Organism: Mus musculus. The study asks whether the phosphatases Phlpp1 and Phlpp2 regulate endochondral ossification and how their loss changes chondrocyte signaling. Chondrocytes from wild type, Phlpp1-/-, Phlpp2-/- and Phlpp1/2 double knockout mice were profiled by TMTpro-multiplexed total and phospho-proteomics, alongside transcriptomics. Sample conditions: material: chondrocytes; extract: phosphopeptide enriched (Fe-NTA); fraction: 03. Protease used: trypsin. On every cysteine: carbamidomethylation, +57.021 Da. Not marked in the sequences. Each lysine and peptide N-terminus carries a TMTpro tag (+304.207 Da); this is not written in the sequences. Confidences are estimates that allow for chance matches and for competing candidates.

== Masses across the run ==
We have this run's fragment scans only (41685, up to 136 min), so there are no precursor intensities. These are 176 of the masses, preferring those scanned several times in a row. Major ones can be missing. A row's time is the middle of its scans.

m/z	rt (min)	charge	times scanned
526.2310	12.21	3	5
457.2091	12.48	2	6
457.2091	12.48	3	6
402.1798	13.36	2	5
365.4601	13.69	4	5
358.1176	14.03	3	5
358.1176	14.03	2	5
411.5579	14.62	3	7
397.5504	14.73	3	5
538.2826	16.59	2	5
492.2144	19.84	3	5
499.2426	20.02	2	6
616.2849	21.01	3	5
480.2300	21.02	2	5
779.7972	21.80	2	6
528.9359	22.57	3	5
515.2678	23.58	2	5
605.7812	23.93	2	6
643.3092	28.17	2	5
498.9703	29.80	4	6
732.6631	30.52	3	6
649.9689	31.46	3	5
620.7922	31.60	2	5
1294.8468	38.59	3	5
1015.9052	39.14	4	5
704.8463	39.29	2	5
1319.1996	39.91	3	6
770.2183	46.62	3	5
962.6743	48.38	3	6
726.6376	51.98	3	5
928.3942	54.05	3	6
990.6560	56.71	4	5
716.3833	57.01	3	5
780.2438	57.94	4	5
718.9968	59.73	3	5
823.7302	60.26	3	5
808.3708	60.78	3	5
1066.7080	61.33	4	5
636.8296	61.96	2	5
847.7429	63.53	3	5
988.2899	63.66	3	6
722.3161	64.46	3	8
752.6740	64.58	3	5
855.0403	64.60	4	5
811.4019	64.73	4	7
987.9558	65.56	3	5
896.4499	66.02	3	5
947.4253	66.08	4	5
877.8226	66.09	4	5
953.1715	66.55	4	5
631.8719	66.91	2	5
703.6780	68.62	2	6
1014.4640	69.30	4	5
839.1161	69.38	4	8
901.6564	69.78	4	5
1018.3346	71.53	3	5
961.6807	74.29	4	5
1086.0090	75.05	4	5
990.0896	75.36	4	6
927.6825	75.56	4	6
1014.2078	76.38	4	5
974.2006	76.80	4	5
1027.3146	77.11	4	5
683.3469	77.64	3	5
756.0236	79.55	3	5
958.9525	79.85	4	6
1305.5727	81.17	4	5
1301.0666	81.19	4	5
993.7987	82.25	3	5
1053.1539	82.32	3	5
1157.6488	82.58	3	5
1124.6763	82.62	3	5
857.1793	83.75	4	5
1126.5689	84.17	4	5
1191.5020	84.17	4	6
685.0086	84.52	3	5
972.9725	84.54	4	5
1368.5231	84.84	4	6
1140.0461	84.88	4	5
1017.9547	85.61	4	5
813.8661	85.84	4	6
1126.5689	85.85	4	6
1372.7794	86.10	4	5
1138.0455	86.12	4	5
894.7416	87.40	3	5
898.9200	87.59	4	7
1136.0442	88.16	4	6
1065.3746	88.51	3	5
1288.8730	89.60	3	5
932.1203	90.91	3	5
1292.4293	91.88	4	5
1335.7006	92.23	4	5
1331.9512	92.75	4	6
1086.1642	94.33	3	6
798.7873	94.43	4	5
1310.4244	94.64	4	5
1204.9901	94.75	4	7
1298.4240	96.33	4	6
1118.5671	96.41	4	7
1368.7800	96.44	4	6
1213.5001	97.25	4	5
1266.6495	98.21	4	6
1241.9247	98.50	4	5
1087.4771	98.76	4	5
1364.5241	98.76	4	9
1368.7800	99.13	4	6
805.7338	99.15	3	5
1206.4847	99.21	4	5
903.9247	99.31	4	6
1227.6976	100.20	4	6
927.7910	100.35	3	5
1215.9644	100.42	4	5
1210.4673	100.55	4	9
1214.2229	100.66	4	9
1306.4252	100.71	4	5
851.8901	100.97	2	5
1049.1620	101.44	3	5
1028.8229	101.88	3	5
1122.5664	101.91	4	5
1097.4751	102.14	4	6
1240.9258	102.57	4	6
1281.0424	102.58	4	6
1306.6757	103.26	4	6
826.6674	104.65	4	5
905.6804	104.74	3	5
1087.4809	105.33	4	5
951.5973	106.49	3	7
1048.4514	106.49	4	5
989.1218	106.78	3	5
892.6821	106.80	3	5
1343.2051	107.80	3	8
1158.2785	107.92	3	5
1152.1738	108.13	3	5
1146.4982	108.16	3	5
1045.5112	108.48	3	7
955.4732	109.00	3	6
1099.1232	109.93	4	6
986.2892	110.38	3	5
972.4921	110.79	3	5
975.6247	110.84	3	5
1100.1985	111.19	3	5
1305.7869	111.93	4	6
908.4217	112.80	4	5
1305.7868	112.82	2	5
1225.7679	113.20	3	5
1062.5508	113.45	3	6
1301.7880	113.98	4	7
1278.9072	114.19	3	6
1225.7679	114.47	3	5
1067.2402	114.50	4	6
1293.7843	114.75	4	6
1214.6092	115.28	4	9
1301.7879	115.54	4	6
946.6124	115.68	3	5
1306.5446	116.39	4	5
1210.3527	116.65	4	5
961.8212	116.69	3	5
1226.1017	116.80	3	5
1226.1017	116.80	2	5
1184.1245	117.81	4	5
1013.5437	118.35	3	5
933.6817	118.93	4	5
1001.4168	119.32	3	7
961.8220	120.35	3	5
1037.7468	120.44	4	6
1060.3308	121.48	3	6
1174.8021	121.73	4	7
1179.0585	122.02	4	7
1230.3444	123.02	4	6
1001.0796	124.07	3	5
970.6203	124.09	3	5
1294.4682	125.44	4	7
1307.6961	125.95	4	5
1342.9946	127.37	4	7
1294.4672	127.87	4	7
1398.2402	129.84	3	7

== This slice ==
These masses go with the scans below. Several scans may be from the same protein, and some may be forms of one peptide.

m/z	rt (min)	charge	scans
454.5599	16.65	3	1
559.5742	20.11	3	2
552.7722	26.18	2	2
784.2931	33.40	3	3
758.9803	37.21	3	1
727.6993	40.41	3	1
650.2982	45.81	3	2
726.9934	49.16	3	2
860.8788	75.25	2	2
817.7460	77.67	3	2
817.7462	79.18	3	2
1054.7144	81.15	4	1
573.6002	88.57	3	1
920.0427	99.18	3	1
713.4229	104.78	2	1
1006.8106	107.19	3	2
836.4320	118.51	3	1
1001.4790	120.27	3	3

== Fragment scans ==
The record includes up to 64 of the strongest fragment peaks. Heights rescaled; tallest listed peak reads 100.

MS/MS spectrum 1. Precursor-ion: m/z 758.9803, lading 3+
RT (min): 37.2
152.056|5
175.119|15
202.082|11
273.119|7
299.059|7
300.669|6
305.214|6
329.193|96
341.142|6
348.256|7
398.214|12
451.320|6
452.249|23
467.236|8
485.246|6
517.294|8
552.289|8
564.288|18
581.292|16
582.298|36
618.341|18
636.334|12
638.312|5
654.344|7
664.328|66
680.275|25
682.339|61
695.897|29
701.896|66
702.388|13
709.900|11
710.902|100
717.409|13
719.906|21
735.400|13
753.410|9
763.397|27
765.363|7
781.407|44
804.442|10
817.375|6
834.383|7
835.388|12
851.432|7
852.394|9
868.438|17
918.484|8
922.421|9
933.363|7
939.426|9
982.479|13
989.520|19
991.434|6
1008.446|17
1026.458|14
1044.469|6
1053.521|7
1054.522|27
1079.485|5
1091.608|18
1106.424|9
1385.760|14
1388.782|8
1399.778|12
Match: M(ox)ETVSNASS(ph)SSNPSS(ph)PGR
Posterior probability: 0.30
Could also be: M(ox)ETVSNASSS(ph)SNPSS(ph)PGR, probability 0.25; M(ox)ETVSNASSSS(ph)NPSS(ph)PGR, probability 0.20; M(ox)ETVSNAS(ph)SSSNPSS(ph)PGR, probability 0.15
The doubt is over which residue is modified.
Source protein: Sister chromatid cohesion protein PDS5 homolog B (Pds5b, Q4VA53)
Ions assigned (first sequence): 175.119 (y1), 202.082 (SN internal), 273.119 (SNA internal), 305.214 (cleaved tag), 329.193 (y3), 398.214 (y4-H3PO4), 452.249 (b1), 485.246 (y5-H3PO4), 517.294 (b2-CH4SO), 581.292 (b2), 582.298 (y6-H3PO4), 618.341 (b3-CH4SO), 654.344 (a3), 664.328 (b3-H2O), 680.275 (y6), 682.339 (b3), 717.409 (b4-CH4SO), 753.410 (a4), 763.397 (b4-H2O), 781.407 (b4), 804.442 (b5-CH4SO), 868.438 (b5), 918.484 (b6-CH4SO), 982.479 (b6), 989.520 (b7-CH4SO), 1053.521 (b7)

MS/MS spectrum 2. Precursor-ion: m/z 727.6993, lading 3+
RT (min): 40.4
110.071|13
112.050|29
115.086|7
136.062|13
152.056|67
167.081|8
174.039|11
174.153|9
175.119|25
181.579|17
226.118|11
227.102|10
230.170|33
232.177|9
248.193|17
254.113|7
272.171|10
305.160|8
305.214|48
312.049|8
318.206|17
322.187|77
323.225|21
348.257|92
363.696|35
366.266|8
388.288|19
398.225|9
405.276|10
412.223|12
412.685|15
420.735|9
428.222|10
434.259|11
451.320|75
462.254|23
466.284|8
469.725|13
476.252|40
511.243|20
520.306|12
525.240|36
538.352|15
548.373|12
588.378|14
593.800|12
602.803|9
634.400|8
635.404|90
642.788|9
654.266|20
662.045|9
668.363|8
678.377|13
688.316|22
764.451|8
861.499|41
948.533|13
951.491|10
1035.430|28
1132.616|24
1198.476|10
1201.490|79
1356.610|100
Match: QSHS(ph)PQPSSPEPSK
Posterior probability: 0.98
Source protein: Junctophilin-1 (Jph1, Q9ET80)
Ions assigned: 110.071 (Imm-H), 305.214 (cleaved tag), 318.206 (y3^2), 363.696 (b4-H3PO4^2), 405.276 (a1), 412.223 (b5-H3PO4^2), 412.685 (b4^2), 451.320 (y1), 476.252 (b6-H3PO4^2), 520.306 (b2), 525.240 (b6^2), 538.352 (y2), 635.404 (y3), 764.451 (y4), 861.499 (y5), 948.533 (y6), 951.491 (b6-H3PO4), 1132.616 (y8)

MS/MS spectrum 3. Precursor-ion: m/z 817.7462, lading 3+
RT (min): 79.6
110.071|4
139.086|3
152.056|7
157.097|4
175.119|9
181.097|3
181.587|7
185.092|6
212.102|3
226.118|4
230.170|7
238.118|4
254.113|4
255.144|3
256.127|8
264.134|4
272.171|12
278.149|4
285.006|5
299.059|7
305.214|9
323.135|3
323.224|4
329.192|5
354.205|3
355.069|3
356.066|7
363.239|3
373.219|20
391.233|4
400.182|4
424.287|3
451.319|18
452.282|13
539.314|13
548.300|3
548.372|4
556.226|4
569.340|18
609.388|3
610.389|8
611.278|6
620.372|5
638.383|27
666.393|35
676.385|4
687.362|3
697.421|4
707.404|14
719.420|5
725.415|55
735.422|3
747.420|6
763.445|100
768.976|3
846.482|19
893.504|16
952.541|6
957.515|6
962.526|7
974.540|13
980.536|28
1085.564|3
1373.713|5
Match: FSVSPASPSSQQT(ph)PPPVTPR
Posterior probability: 0.98
Source protein: Dedicator of cytokinesis protein 1 (Dock1, Q8BUR4)
Ions assigned: 157.097 (SP-CO internal), 175.119 (y1), 185.092 (SP internal), 238.118 (SPA-H2O internal), 255.144 (y2-NH3), 256.127 (SPA internal), 272.171 (y2), 305.214 (cleaved tag), 373.219 (y3), 391.233 (PPPV internal), 400.182 (PSSQ internal), 424.287 (a1), 452.282 (b1), 539.314 (b2), 569.340 (y5), 610.389 (a3), 620.372 (b3-H2O), 638.383 (b3), 666.393 (y6), 687.362 (y13-H3PO4^2), 697.421 (a4), 707.404 (b4-H2O), 725.415 (b4), 763.445 (y7), 846.482 (y8-H3PO4), 893.504 (b6), 952.541 (a7), 962.526 (b7-H2O), 974.540 (y9-H3PO4), 980.536 (b7), 1373.713 (y13-H3PO4)

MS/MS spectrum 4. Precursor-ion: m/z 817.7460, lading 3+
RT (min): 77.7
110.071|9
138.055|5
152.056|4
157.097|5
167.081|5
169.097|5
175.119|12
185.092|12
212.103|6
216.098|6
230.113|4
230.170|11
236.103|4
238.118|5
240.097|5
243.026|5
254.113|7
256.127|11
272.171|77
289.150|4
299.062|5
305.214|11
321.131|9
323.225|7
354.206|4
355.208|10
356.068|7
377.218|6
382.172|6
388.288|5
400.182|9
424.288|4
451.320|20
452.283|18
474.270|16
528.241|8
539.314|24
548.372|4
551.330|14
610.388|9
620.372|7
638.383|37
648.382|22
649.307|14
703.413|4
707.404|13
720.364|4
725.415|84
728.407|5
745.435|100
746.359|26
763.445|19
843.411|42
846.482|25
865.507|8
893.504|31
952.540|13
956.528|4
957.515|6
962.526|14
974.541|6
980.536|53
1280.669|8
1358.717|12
The same precursor as scan 3, but 2 min earlier. A modification may sit on another residue here, which would move the fragments between the two sites. The peaks in common include that scan's b1, b2, b3, b4, b6, b7, y1 and y2.
Match: FSVSPASPSSQQTPPPVT(ph)PR
Posterior probability: 0.99
Source protein: Dedicator of cytokinesis protein 1 (Dock1, Q8BUR4)
Ions assigned: 157.097 (SP-CO internal), 167.081 (SP-H2O internal), 169.097 (PA internal), 175.119 (y1), 185.092 (SP internal), 212.103 (QT-H2O internal), 216.098 (SQ internal), 230.113 (QT internal), 238.118 (SPA-H2O internal), 256.127 (SPA internal), 272.171 (y2), 305.214 (cleaved tag), 355.208 (y3-H3PO4), 400.182 (PSSQ internal), 424.288 (a1), 452.283 (b1), 528.241 (PSSQQ internal), 539.314 (b2), 551.330 (y5-H3PO4), 610.388 (a3), 620.372 (b3-H2O), 638.383 (b3), 648.382 (y6-H3PO4), 649.307 (y5), 707.404 (b4-H2O), 725.415 (b4), 745.435 (y7-H3PO4), 746.359 (y6), 843.411 (y7), 846.482 (y8-H3PO4), 865.507 (a6), 893.504 (b6), 952.540 (a7), 962.526 (b7-H2O), 974.541 (y9-H3PO4), 980.536 (b7)

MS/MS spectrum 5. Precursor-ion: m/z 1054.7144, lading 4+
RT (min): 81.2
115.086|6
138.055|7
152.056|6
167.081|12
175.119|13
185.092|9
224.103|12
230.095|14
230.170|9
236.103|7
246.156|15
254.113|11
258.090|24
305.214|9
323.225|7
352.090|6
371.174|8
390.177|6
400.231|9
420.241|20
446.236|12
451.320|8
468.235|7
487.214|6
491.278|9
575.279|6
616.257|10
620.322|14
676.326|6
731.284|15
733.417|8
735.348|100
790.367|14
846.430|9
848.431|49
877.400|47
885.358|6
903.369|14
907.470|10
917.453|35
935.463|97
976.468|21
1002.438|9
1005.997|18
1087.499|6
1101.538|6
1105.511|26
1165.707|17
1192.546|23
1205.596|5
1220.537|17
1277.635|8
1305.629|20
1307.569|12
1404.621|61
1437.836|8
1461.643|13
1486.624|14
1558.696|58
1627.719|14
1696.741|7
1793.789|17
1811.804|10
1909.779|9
Match: DAEDLSPCLPSSSQEDTAVPSS(ph)PGPSDEVSNTEAEAR
Posterior probability: 0.90
Could also be: DAEDLSPCLPSSSQEDTAVPS(ph)SPGPSDEVSNTEAEAR, probability 0.05
The doubt is over which residue is modified.
Source protein: Gamma-tubulin complex component 6 (Tubgcp6, G5E8P0)
Ions assigned (first sequence): 167.081 (SP-H2O internal), 175.119 (y1), 185.092 (SP internal), 230.095 (PC-CO internal), 246.156 (y2), 258.090 (PC internal), 305.214 (cleaved tag), 352.090 (PSS(ph) internal), 371.174 (PCL internal), 420.241 (b1), 446.236 (y4), 487.214 (PSSSQ internal), 491.278 (b2), 575.279 (y5), 616.257 (PSSSQE internal), 620.322 (b3), 676.326 (y6), 735.348 (b4), 790.367 (y7), 848.431 (b5), 877.400 (y8), 907.470 (a6), 917.453 (b6-H2O), 935.463 (b6), 976.468 (y9), 1087.499 (y10-H2O), 1105.511 (y10), 1192.546 (b8), 1220.537 (y11), 1277.635 (a9), 1305.629 (b9), 1307.569 (y12), 1404.621 (y13), 1461.643 (y14), 1558.696 (y15), 1627.719 (y16-H3PO4), 1811.804 (y18-H3PO4), 1909.779 (y18)

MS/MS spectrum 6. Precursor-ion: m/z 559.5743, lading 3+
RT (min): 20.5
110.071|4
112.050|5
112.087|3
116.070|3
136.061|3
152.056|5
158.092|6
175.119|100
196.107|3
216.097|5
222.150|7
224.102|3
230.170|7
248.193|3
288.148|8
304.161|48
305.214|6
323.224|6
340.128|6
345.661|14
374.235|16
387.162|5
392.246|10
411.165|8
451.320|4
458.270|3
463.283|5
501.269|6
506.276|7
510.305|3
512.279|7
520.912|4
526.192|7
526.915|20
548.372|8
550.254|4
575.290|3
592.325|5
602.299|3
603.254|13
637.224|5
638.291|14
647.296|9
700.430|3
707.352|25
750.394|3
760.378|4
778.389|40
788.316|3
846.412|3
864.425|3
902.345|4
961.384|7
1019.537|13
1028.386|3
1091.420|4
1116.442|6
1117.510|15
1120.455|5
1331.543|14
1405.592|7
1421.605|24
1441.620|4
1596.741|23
Match: S(ph)PSSEDDRDER
Posterior probability: 0.95
Source protein: Katanin p80 WD40 repeat-containing subunit B1 (Katnb1, Q8BG40)
Ions assigned: 112.087 (Imm-R-NH3), 158.092 (y1-NH3), 175.119 (y1), 288.148 (y4^2), 304.161 (y2), 305.214 (cleaved tag), 345.661 (y5^2), 387.162 (DDR internal), 526.915 (parent-H3PO4^3), 575.290 (y4), 603.254 (y10^2), 638.291 (b3-H2O), 788.316 (y6-NH3), 1091.420 (y9-NH3)

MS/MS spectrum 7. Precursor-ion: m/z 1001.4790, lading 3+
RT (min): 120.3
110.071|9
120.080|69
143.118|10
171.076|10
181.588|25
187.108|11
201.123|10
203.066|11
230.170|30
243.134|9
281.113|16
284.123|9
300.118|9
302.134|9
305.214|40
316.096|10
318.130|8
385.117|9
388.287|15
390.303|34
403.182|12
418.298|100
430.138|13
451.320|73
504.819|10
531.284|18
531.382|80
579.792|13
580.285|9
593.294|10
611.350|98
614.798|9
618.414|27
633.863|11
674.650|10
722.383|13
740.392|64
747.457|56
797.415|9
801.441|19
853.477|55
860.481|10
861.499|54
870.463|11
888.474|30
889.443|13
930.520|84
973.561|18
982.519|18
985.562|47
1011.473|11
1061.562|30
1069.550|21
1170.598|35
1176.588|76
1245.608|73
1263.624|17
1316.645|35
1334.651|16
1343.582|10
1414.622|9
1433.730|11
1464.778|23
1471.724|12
Match: IISENS(ph)MDSAVSDVTSELECK
Posterior probability: 0.99
Source protein: Histone-lysine N-methyltransferase SETD2 (Setd2, E9Q5F9)
Ions assigned: 187.108 (VS internal), 201.123 (IS internal), 203.066 (DS internal), 243.134 (EL internal), 284.123 (VSD-H2O internal), 300.118 (TSE-H2O internal), 302.134 (VSD internal), 305.214 (cleaved tag), 318.130 (TSE internal), 390.303 (a1), 403.182 (SDVT internal), 418.298 (b1), 451.320 (y1), 531.382 (b2), 611.350 (y2), 618.414 (b3), 722.383 (y3-H2O), 740.392 (y3), 747.457 (b4), 853.477 (y4), 861.499 (b5), 930.520 (b6-H3PO4), 982.519 (y5), 1011.473 (b6-NH3), 1061.562 (b7-H3PO4), 1069.550 (y6), 1170.598 (y7), 1176.588 (b8-H3PO4), 1263.624 (b9-H3PO4), 1334.651 (b10-H3PO4), 1343.582 (b9-H2O), 1414.622 (b10-H2O), 1433.730 (b11-H3PO4), 1471.724 (y10)

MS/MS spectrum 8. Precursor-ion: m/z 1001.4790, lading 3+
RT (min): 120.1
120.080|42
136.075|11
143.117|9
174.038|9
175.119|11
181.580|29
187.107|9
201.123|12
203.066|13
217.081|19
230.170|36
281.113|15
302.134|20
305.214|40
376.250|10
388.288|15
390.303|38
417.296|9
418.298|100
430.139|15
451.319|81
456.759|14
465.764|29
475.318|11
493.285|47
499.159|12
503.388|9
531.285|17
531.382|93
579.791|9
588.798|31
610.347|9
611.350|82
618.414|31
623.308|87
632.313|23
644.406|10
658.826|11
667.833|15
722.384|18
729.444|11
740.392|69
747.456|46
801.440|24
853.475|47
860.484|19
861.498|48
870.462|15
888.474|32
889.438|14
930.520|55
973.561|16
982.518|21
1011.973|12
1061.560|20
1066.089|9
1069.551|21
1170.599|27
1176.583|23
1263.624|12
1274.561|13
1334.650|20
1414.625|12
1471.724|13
Same precursor as scan 7 and at about the same time. Shared peaks include that scan's y1, y2, y3, y4, y5, y6, y7 and y10.
Match: IISENS(ph)MDSAVSDVTSELECK
Posterior probability: 0.99
Source protein: Histone-lysine N-methyltransferase SETD2 (Setd2, E9Q5F9)
Ions assigned: 187.107 (VS internal), 201.123 (IS internal), 203.066 (DS internal), 217.081 (SE internal), 302.134 (VSD internal), 305.214 (cleaved tag), 390.303 (a1), 418.298 (b1), 451.319 (y1), 503.388 (a2), 531.382 (b2), 611.350 (y2), 618.414 (b3), 722.384 (y3-H2O), 729.444 (b4-H2O), 740.392 (y3), 747.456 (b4), 853.475 (y4), 861.498 (b5), 930.520 (b6-H3PO4), 982.518 (y5), 1061.560 (b7-H3PO4), 1069.551 (y6), 1170.599 (y7), 1176.583 (b8-H3PO4), 1263.624 (b9-H3PO4), 1274.561 (b8), 1334.650 (b10-H3PO4), 1414.625 (b10-H2O), 1471.724 (y10)

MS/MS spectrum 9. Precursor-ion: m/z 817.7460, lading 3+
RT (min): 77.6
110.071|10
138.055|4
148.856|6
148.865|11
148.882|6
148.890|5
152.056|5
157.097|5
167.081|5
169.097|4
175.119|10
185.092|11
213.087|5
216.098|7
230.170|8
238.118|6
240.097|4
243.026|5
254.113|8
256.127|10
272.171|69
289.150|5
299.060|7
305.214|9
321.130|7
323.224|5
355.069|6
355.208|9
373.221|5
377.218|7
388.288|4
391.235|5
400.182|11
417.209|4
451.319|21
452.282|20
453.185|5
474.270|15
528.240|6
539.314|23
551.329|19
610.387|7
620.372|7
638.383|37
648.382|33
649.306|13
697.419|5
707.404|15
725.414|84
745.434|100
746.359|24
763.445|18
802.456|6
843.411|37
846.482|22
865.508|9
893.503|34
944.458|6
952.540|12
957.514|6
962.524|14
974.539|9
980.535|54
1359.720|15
The same precursor as scan 4 and at about the same time. Recurring here: scan 4's b4, b6, b7, y1, y2, y5, y6 and y7.
Match: FSVSPASPSSQQTPPPVT(ph)PR
Posterior probability: 0.99
Source protein: Dedicator of cytokinesis protein 1 (Dock1, Q8BUR4)
Ions assigned: 157.097 (SP-CO internal), 167.081 (SP-H2O internal), 169.097 (PA internal), 175.119 (y1), 185.092 (SP internal), 216.098 (SQ internal), 238.118 (SPA-H2O internal), 256.127 (SPA internal), 272.171 (y2), 305.214 (cleaved tag), 355.208 (y3-H3PO4), 373.221 (y7-H3PO4^2), 391.235 (PPPV internal), 400.182 (PSSQ internal), 452.282 (b1), 453.185 (y3), 528.240 (PSSQQ internal), 539.314 (b2), 551.329 (y5-H3PO4), 610.387 (a3), 620.372 (b3-H2O), 638.383 (b3), 648.382 (y6-H3PO4), 649.306 (y5), 697.419 (a4), 707.404 (b4-H2O), 725.414 (b4), 745.434 (y7-H3PO4), 746.359 (y6), 843.411 (y7), 846.482 (y8-H3PO4), 865.508 (a6), 893.503 (b6), 944.458 (y8), 952.540 (a7), 962.524 (b7-H2O), 974.539 (y9-H3PO4), 980.535 (b7)

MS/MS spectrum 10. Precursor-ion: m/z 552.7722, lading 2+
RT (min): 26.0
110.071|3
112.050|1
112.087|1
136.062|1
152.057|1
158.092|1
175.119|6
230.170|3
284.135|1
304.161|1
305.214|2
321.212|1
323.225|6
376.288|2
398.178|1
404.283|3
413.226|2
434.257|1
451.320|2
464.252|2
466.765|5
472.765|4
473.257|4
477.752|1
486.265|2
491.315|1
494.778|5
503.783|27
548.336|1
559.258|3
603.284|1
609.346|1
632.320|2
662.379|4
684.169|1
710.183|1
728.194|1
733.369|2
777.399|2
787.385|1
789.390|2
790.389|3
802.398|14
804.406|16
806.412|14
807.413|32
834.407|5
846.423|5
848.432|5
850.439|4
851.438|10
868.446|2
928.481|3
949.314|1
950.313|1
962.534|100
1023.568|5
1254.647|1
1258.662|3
Match: VSGNTS(ph)R
Posterior probability: 0.65
Could also be: VSGNT(ph)SR, probability 0.25
The doubt is over which residue is modified.
Source protein: Heterogeneous nuclear ribonucleoproteins C1/C2 (Hnrnpc, Q9Z204)
Ions assigned (first sequence): 112.087 (Imm-R-NH3), 158.092 (y1-NH3), 175.119 (y1), 305.214 (cleaved tag), 376.288 (a1), 404.283 (b1), 491.315 (b2), 503.783 (parent-H3PO4^2), 548.336 (b3), 603.284 (y6-H3PO4), 662.379 (b4)

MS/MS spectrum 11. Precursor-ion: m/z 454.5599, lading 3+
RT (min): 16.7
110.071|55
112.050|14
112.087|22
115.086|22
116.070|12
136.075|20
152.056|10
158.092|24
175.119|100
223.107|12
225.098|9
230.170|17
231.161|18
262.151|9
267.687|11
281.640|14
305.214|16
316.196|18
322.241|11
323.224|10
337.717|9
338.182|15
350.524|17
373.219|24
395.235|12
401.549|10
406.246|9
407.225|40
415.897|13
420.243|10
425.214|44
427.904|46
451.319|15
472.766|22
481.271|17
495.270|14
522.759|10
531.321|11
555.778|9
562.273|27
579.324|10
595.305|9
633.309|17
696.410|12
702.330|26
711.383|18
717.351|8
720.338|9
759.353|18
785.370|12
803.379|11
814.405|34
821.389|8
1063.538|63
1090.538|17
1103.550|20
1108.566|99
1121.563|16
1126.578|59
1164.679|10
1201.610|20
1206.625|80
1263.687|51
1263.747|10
Match: RTS(ph)AHSYR
Posterior probability: 0.50
Could also be: RT(ph)SAHSYR, probability 0.50
The doubt is over which residue is modified.
Source protein: Histone-lysine N-methyltransferase SETD2 (Setd2, E9Q5F9)
Ions assigned (first sequence): 110.071 (Imm-H), 112.087 (Imm-R-NH3), 136.075 (Imm-Y), 158.092 (y1-NH3), 175.119 (y1), 231.161 (b1^2), 281.640 (y4^2), 305.214 (cleaved tag), 316.196 (b3-H3PO4^2), 338.182 (y2), 420.243 (b5-H3PO4^2), 425.214 (y3), 562.273 (y4), 633.309 (y5), 702.330 (y6-H3PO4), 803.379 (y7-H3PO4)

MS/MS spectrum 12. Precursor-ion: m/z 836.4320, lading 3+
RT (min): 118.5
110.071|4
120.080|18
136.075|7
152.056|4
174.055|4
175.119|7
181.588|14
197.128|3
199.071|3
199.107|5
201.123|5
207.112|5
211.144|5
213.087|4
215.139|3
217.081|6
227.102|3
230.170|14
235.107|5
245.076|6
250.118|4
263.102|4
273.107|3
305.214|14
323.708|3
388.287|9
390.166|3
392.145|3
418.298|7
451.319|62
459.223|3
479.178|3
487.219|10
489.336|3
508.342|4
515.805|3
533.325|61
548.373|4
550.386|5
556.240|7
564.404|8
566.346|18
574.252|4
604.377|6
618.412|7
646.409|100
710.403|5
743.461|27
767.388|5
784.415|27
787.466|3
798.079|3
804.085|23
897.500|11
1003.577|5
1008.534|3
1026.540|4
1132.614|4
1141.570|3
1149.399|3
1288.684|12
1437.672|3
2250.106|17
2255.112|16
Match: LDLPPYESFDELW(diox)DK
Posterior probability: 0.90
Source protein: E3 ubiquitin-protein ligase NEDD4 (Nedd4, P46935)
Ions assigned: 120.080 (Imm-F), 136.075 (Imm-Y), 199.071 (ES-H2O internal), 207.112 (SF-CO internal), 211.144 (LP internal), 217.081 (ES internal), 235.107 (SF internal), 245.076 (DE internal), 263.102 (FD internal), 305.214 (cleaved tag), 390.166 (PYE internal), 392.145 (FDE internal), 418.298 (b1), 451.319 (y1), 479.178 (ESFD internal), 487.219 (PPYE internal), 533.325 (b2), 566.346 (y2), 574.252 (PPYES internal), 618.412 (a3), 646.409 (b3), 743.461 (b4), 767.388 (y3-NH3), 784.415 (y3), 897.500 (y4), 1003.577 (b6), 1008.534 (y5-H2O), 1026.540 (y5), 1132.614 (b7), 1141.570 (y6)

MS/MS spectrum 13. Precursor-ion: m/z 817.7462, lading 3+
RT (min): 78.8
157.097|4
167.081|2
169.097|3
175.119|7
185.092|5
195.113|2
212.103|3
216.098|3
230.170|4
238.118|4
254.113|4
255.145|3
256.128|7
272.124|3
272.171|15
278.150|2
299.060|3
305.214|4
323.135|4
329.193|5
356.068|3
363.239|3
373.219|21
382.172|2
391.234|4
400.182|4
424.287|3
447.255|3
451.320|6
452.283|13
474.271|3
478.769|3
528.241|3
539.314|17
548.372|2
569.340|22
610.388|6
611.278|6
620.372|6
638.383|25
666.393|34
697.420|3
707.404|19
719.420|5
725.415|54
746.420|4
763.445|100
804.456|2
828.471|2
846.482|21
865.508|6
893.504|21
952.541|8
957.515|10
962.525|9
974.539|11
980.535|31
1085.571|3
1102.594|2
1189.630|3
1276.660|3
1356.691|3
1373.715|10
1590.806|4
The same precursor as scan 3. Shared peaks include scan 3's b6, b7, y1, y2, y3, y5, y6 and y7.
Match: FSVSPASPSSQQT(ph)PPPVTPR
Posterior probability: 0.98
Source protein: Dedicator of cytokinesis protein 1 (Dock1, Q8BUR4)
Ions assigned: 157.097 (SP-CO internal), 167.081 (SP-H2O internal), 169.097 (PA internal), 175.119 (y1), 185.092 (SP internal), 195.113 (PP internal), 216.098 (SQ internal), 238.118 (SPA-H2O internal), 254.113 (SPS-H2O internal), 255.145 (y2-NH3), 256.128 (SPA internal), 272.124 (SPS internal), 272.171 (y2), 305.214 (cleaved tag), 373.219 (y3), 391.234 (PPPV internal), 400.182 (PSSQ internal), 424.287 (a1), 452.283 (b1), 528.241 (PSSQQ internal), 539.314 (b2), 569.340 (y5), 610.388 (a3), 620.372 (b3-H2O), 638.383 (b3), 666.393 (y6), 697.420 (a4), 707.404 (b4-H2O), 725.415 (b4), 746.420 (y7-NH3), 763.445 (y7), 804.456 (b5-H2O), 846.482 (y8-H3PO4), 865.508 (a6), 893.504 (b6), 952.541 (a7), 962.525 (b7-H2O), 974.539 (y9-H3PO4), 980.535 (b7), 1102.594 (y10-H3PO4), 1189.630 (y11-H3PO4), 1276.660 (y12-H3PO4), 1373.715 (y13-H3PO4), 1590.806 (b13-H3PO4)

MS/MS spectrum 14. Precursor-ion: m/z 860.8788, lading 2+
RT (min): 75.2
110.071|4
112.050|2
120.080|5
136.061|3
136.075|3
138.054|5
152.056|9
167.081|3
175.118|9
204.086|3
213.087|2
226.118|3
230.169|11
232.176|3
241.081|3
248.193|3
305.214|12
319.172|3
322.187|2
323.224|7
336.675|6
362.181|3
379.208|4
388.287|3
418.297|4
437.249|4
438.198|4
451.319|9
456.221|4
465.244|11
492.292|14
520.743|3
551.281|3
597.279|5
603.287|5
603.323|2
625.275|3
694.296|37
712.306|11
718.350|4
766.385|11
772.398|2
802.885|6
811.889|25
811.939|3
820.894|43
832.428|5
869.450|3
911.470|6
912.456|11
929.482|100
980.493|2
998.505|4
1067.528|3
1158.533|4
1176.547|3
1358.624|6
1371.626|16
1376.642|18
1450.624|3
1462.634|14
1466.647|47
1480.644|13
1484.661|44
Match: CCS(ph)PPNELGFR
Posterior probability: 0.99
Source protein: Histone-lysine N-methyltransferase SETD2 (Setd2, E9Q5F9)
Ions assigned: 120.080 (Imm-F), 175.118 (y1), 305.214 (cleaved tag), 322.187 (y2), 362.181 (y3-NH3), 379.208 (y3), 437.249 (a1), 438.198 (PPNE internal), 465.244 (b1), 492.292 (y4), 551.281 (PPNEL internal), 597.279 (a2), 603.323 (y5-H2O), 625.275 (b2), 694.296 (b3-H3PO4), 718.350 (y6-NH3), 811.889 (parent-H3PO4^2), 832.428 (y7), 911.470 (y8-H2O), 912.456 (y8-NH3), 929.482 (y8), 998.505 (y9-H3PO4), 1158.533 (y10-H3PO4)

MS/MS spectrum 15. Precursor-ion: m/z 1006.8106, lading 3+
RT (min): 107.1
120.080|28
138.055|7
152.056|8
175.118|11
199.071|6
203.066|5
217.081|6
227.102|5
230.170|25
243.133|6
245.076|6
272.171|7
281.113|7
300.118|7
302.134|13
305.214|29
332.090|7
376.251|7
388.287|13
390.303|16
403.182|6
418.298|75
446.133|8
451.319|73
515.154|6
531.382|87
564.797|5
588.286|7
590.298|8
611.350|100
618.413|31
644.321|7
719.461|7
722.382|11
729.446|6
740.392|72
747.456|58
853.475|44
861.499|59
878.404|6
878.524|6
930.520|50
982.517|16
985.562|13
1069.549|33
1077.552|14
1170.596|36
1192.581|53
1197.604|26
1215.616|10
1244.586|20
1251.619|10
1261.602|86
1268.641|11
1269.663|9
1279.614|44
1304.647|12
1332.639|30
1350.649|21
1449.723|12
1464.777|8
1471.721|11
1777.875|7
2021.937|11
Compared with scan 7, the neutral mass is about 15.99 Da heavier. The peaks in common include scan 7's y1, y2, y3, y4, y5, y6, y7 and y10.
Match: IISENS(ph)M(ox)DSAVSDVTSELECK
Posterior probability: 0.95
Could also be: IISENSM(ox)DS(ph)AVSDVTSELECK, probability 0.05
The doubt is over which residue is modified.
Source protein: Histone-lysine N-methyltransferase SETD2 (Setd2, E9Q5F9)
Ions assigned (first sequence): 199.071 (SE-H2O internal), 203.066 (DS internal), 217.081 (SE internal), 243.133 (EL internal), 302.134 (VSD internal), 305.214 (cleaved tag), 390.303 (a1), 403.182 (SDVT internal), 418.298 (b1), 451.319 (y1), 531.382 (b2), 611.350 (y2), 618.413 (b3), 719.461 (a4), 722.382 (y3-H2O), 729.446 (b4-H2O), 740.392 (y3), 747.456 (b4), 853.475 (y4), 861.499 (b5), 930.520 (b6-H3PO4), 982.517 (y5), 1069.549 (y6), 1077.552 (b7-H3PO4), 1170.596 (y7), 1192.581 (b8-H3PO4), 1269.663 (y8), 1279.614 (b9-H3PO4), 1350.649 (b10-H3PO4), 1449.723 (b11-H3PO4), 1471.721 (y10)

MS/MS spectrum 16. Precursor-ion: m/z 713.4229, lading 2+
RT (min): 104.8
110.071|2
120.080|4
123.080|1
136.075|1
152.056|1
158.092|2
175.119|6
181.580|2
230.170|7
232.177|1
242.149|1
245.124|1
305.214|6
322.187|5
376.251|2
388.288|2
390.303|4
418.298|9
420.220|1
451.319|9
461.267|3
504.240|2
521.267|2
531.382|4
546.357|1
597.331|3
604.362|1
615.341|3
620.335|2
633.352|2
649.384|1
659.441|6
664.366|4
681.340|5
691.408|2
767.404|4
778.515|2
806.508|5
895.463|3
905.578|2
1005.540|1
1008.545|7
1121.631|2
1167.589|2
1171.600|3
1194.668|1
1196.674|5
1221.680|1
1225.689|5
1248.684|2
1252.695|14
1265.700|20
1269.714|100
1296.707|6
Match: LLQFVTGTSR
Posterior probability: 0.90
Could also be: LLQFVTGSTR, probability 0.05
The evidence is split between these peptides.
Source protein: E3 ubiquitin-protein ligase NEDD4 (Nedd4, P46935) (or a close relative)
Ions assigned (first sequence): 120.080 (Imm-F), 158.092 (y1-NH3), 175.119 (y1), 245.124 (y2-NH3), 305.214 (cleaved tag), 390.303 (a1), 418.298 (b1), 420.220 (y4), 504.240 (y5-NH3), 521.267 (y5), 531.382 (b2), 620.335 (y6), 659.441 (b3), 767.404 (y7), 778.515 (a4), 806.508 (b4), 895.463 (y8), 905.578 (b5), 1008.545 (y9)

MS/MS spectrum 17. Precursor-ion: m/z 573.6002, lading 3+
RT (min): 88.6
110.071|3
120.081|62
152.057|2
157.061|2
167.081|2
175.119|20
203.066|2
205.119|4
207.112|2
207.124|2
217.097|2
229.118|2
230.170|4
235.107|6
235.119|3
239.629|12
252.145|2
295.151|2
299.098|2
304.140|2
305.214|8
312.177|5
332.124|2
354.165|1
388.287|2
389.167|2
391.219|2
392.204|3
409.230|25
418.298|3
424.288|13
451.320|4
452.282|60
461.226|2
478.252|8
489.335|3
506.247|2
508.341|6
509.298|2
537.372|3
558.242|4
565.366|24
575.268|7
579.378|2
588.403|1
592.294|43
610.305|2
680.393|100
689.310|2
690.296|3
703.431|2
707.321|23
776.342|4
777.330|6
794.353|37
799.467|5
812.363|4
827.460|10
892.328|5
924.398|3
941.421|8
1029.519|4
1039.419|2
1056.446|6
Match: FLDFSDNS(ph)PHR
Posterior probability: 0.99
Source protein: A kinase anchor protein 11 (Akap11, E9Q777)
Ions assigned: 110.071 (Imm-H), 120.081 (Imm-F), 175.119 (y1), 203.066 (SD internal), 205.119 (y3^2), 207.112 (FS-CO internal), 207.124 (PH-CO internal), 217.097 (FS-H2O internal), 229.118 (LD internal), 235.107 (FS internal), 235.119 (PH internal), 239.629 (y4-H3PO4^2), 295.151 (y2-NH3), 305.214 (cleaved tag), 312.177 (y2), 354.165 (y6-H3PO4^2), 391.219 (y3-H2O), 392.204 (y3-NH3), 409.230 (y3), 424.288 (a1), 452.282 (b1), 478.252 (y4-H3PO4), 537.372 (a2), 565.366 (b2), 592.294 (y5-H3PO4), 680.393 (b3), 707.321 (y6-H3PO4), 794.353 (y7-H3PO4), 799.467 (a4), 827.460 (b4), 892.328 (y7), 941.421 (y8-H3PO4), 1029.519 (b6), 1056.446 (y9-H3PO4)

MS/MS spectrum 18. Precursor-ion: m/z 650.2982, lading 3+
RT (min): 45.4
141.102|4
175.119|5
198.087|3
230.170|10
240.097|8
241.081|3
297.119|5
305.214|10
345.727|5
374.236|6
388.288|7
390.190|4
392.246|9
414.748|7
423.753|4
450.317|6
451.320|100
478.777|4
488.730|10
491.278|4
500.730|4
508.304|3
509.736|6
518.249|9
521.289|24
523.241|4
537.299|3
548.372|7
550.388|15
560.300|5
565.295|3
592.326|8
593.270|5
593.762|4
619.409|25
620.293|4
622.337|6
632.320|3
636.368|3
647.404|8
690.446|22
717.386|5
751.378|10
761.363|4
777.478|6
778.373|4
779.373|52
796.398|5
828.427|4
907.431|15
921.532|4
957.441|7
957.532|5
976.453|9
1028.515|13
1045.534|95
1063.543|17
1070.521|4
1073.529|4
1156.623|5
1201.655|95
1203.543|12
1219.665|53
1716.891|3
Match: SEEEQS(ph)SAS(ph)VK
Posterior probability: 0.99
Source protein: Heterogeneous nuclear ribonucleoproteins C1/C2 (Hnrnpc, Q9Z204)
Ions assigned: 305.214 (cleaved tag), 345.727 (y4-H3PO4^2), 392.246 (b1), 451.320 (y1), 521.289 (b2), 550.388 (y2), 619.409 (y3-H3PO4), 622.337 (a3), 632.320 (b3-H2O), 690.446 (y4-H3PO4), 717.386 (y3), 751.378 (a4), 761.363 (b4-H2O), 777.478 (y5-H3PO4), 779.373 (b4), 907.431 (b5), 976.453 (b6-H3PO4)

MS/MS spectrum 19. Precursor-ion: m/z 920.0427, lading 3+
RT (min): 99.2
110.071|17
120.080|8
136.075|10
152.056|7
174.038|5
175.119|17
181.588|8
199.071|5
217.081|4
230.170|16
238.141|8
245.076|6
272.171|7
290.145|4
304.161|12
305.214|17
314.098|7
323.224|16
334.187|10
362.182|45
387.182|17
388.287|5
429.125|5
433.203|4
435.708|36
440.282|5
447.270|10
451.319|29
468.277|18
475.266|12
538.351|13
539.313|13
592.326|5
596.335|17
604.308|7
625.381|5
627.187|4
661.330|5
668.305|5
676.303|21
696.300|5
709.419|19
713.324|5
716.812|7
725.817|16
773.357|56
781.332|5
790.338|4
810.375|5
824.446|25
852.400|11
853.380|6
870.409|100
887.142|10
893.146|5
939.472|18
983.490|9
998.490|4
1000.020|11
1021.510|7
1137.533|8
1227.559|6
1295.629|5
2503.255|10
Match: YAGLDDT(ph)DS(ph)EDELPPGWEER
Posterior probability: 0.99
Source protein: WW domain-containing oxidoreductase (Wwox, Q91WL8)
Ions assigned: 136.075 (Imm-Y), 175.119 (y1), 217.081 (ED-CO internal), 245.076 (ED internal), 304.161 (y2), 305.214 (cleaved tag), 387.182 (y6^2), 433.203 (y3), 435.708 (y7^2), 440.282 (a1), 468.277 (b1), 539.313 (b2), 596.335 (b3), 676.303 (y5), 696.300 (PPGWEE internal), 709.419 (b4), 773.357 (y6), 824.446 (b5), 852.400 (y7-H2O), 853.380 (y7-NH3), 870.409 (y7), 939.472 (b6), 983.490 (y8), 1137.533 (b8-H3PO4), 1227.559 (y10)

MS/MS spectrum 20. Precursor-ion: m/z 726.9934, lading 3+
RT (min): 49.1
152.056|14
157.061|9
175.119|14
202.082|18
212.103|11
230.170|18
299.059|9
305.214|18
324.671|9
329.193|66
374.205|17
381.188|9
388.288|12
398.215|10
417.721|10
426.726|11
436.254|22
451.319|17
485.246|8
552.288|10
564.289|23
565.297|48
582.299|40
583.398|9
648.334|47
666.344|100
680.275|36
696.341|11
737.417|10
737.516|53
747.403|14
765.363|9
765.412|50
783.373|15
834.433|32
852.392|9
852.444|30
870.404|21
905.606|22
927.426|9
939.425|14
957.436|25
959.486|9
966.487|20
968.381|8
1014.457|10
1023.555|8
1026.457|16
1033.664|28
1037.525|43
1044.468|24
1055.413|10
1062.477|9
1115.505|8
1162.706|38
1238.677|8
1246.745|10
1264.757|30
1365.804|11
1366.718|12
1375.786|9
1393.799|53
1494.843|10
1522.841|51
Match: METVSNASSSSNPSS(ph)PGR
Posterior probability: 0.98
Source protein: Sister chromatid cohesion protein PDS5 homolog B (Pds5b, Q4VA53)
Ions assigned: 175.119 (y1), 202.082 (SN internal), 212.103 (NP internal), 305.214 (cleaved tag), 329.193 (y3), 398.215 (y4-H3PO4), 436.254 (b1), 485.246 (y5-H3PO4), 565.297 (b2), 582.299 (y6-H3PO4), 648.334 (b3-H2O), 666.344 (b3), 680.275 (y6), 696.341 (y7-H3PO4), 737.417 (a4), 747.403 (b4-H2O), 765.412 (b4), 783.373 (y8-H3PO4), 834.433 (b5-H2O), 852.444 (b5), 870.404 (y9-H3PO4), 957.436 (y10-H3PO4), 966.487 (b6), 968.381 (y9), 1037.525 (b7), 1044.468 (y11-H3PO4), 1055.413 (y10), 1115.505 (y12-H3PO4)

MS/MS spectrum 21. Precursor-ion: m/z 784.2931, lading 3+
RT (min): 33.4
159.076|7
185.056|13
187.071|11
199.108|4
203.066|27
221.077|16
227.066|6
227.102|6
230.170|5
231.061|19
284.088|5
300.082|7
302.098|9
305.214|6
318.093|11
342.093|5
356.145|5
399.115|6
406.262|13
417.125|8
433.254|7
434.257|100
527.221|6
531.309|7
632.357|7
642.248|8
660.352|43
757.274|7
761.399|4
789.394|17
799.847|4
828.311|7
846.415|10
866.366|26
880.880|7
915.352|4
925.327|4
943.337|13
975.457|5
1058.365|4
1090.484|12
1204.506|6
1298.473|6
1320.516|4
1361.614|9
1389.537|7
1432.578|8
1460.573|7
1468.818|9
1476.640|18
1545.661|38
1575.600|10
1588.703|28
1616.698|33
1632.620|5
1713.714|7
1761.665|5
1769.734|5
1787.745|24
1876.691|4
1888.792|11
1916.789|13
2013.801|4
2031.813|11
Match: EPEEGEDDRDSAN(deam)GEDDS(ph)
Posterior probability: 0.75
Could also be: EPEEGEDDRDS(ph)ANGEDDS via the M+1 peak, probability 0.10
Source protein: Heterogeneous nuclear ribonucleoproteins C1/C2 (Hnrnpc, Q9Z204)
Ions assigned (first sequence): 159.076 (SA internal), 187.071 (EG internal), 199.108 (PE-CO internal), 203.066 (y2-H3PO4), 227.102 (PE internal), 231.061 (DD internal), 284.088 (GED-H2O internal), 302.098 (GED internal), 305.214 (cleaved tag), 318.093 (y3-H3PO4), 356.145 (PEE internal), 406.262 (a1), 417.125 (GEDD internal), 434.257 (b1), 531.309 (b2), 632.357 (a3), 660.352 (b3), 761.399 (a4), 789.394 (b4), 846.415 (b5), 866.366 (b13-H2O^2), 975.457 (b6), 1090.484 (b7), 1361.614 (b9), 1476.640 (b10), 1545.661 (b11-H2O), 1616.698 (b12-H2O)

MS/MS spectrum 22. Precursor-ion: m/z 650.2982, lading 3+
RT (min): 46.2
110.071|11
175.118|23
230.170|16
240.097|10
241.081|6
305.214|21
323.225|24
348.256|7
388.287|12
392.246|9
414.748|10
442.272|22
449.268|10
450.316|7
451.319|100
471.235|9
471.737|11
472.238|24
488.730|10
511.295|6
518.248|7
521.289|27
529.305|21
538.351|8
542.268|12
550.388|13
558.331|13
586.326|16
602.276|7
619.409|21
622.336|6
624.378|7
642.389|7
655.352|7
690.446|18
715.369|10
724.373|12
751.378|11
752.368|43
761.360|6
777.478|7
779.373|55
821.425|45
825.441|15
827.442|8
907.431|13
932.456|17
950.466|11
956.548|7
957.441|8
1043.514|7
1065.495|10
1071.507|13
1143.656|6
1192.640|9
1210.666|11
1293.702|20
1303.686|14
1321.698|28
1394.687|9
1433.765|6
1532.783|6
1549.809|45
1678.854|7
The same precursor as scan 18. Shared peaks include that scan's b1, b2, b4, b5, y1 and y2.
Match: SEEEQS(ph)SAS(ph)VK
Posterior probability: 0.95
Source protein: Heterogeneous nuclear ribonucleoproteins C1/C2 (Hnrnpc, Q9Z204)
Ions assigned: 305.214 (cleaved tag), 392.246 (b1), 451.319 (y1), 521.289 (b2), 550.388 (y2), 619.409 (y3-H3PO4), 622.336 (a3), 690.446 (y4-H3PO4), 751.378 (a4), 761.360 (b4-H2O), 777.478 (y5-H3PO4), 779.373 (b4), 907.431 (b5)

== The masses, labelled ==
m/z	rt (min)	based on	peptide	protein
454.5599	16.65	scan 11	RTS(ph)AHSYR (site uncertain)	Setd2
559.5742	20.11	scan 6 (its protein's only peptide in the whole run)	S(ph)PSSEDDRDER	Katnb1 (rests on one peptide)
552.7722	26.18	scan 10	VSGNTS(ph)R (site uncertain)	Hnrnpc
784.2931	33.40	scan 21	EPEEGEDDRDSAN(deam)GEDDS(ph) (modification uncertain)	Hnrnpc
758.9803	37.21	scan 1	M(ox)ETVSNASS(ph)SSNPSS(ph)PGR (site uncertain)	Pds5b
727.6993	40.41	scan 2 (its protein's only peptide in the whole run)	QSHS(ph)PQPSSPEPSK	Jph1 (rests on one peptide)
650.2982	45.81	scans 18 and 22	SEEEQS(ph)SAS(ph)VK	Hnrnpc
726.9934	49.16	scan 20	METVSNASSSSNPSS(ph)PGR	Pds5b
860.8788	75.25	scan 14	CCS(ph)PPNELGFR	Setd2
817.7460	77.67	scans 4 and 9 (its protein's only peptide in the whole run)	FSVSPASPSSQQTPPPVT(ph)PR	Dock1 (rests on one peptide)
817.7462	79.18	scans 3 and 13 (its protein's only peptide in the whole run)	FSVSPASPSSQQT(ph)PPPVTPR	Dock1 (rests on one peptide)
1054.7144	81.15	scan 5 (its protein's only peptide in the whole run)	DAEDLSPCLPSSSQEDTAVPSS(ph)PGPSDEVSNTEAEAR (site uncertain)	Tubgcp6 (rests on one peptide)
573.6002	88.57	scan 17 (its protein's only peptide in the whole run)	FLDFSDNS(ph)PHR	Akap11 (rests on one peptide)
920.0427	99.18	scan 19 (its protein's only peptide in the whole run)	YAGLDDT(ph)DS(ph)EDELPPGWEER	Wwox (rests on one peptide)
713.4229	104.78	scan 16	LLQFVTGTSR	Nedd4 (or a close relative)
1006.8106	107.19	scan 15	IISENS(ph)M(ox)DSAVSDVTSELECK (site uncertain)	Setd2
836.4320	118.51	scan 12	LDLPPYESFDELW(diox)DK	Nedd4
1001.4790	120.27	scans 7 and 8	IISENS(ph)MDSAVSDVTSELECK	Setd2

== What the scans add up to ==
- Scans 7, 8, 11, 14 and 15: 3 peptides of Histone-lysine N-methyltransferase SETD2 (Setd2, E9Q5F9). These scans cover residues 473-480, 530-540 and 1857-1877 of its 2537 residues.
- Scans 10, 18, 21 and 22: 3 peptides of Heterogeneous nuclear ribonucleoproteins C1/C2 (Hnrnpc, Q9Z204). These scans cover residues 161-167, 241-251 and 296-313 of its 313 residues.
- Scans 12 and 16: 2 peptides of E3 ubiquitin-protein ligase NEDD4 (Nedd4, P46935). These scans cover residues 810-819 and 858-872 of its 887 residues. 1 of the peptides could also come from a close relative.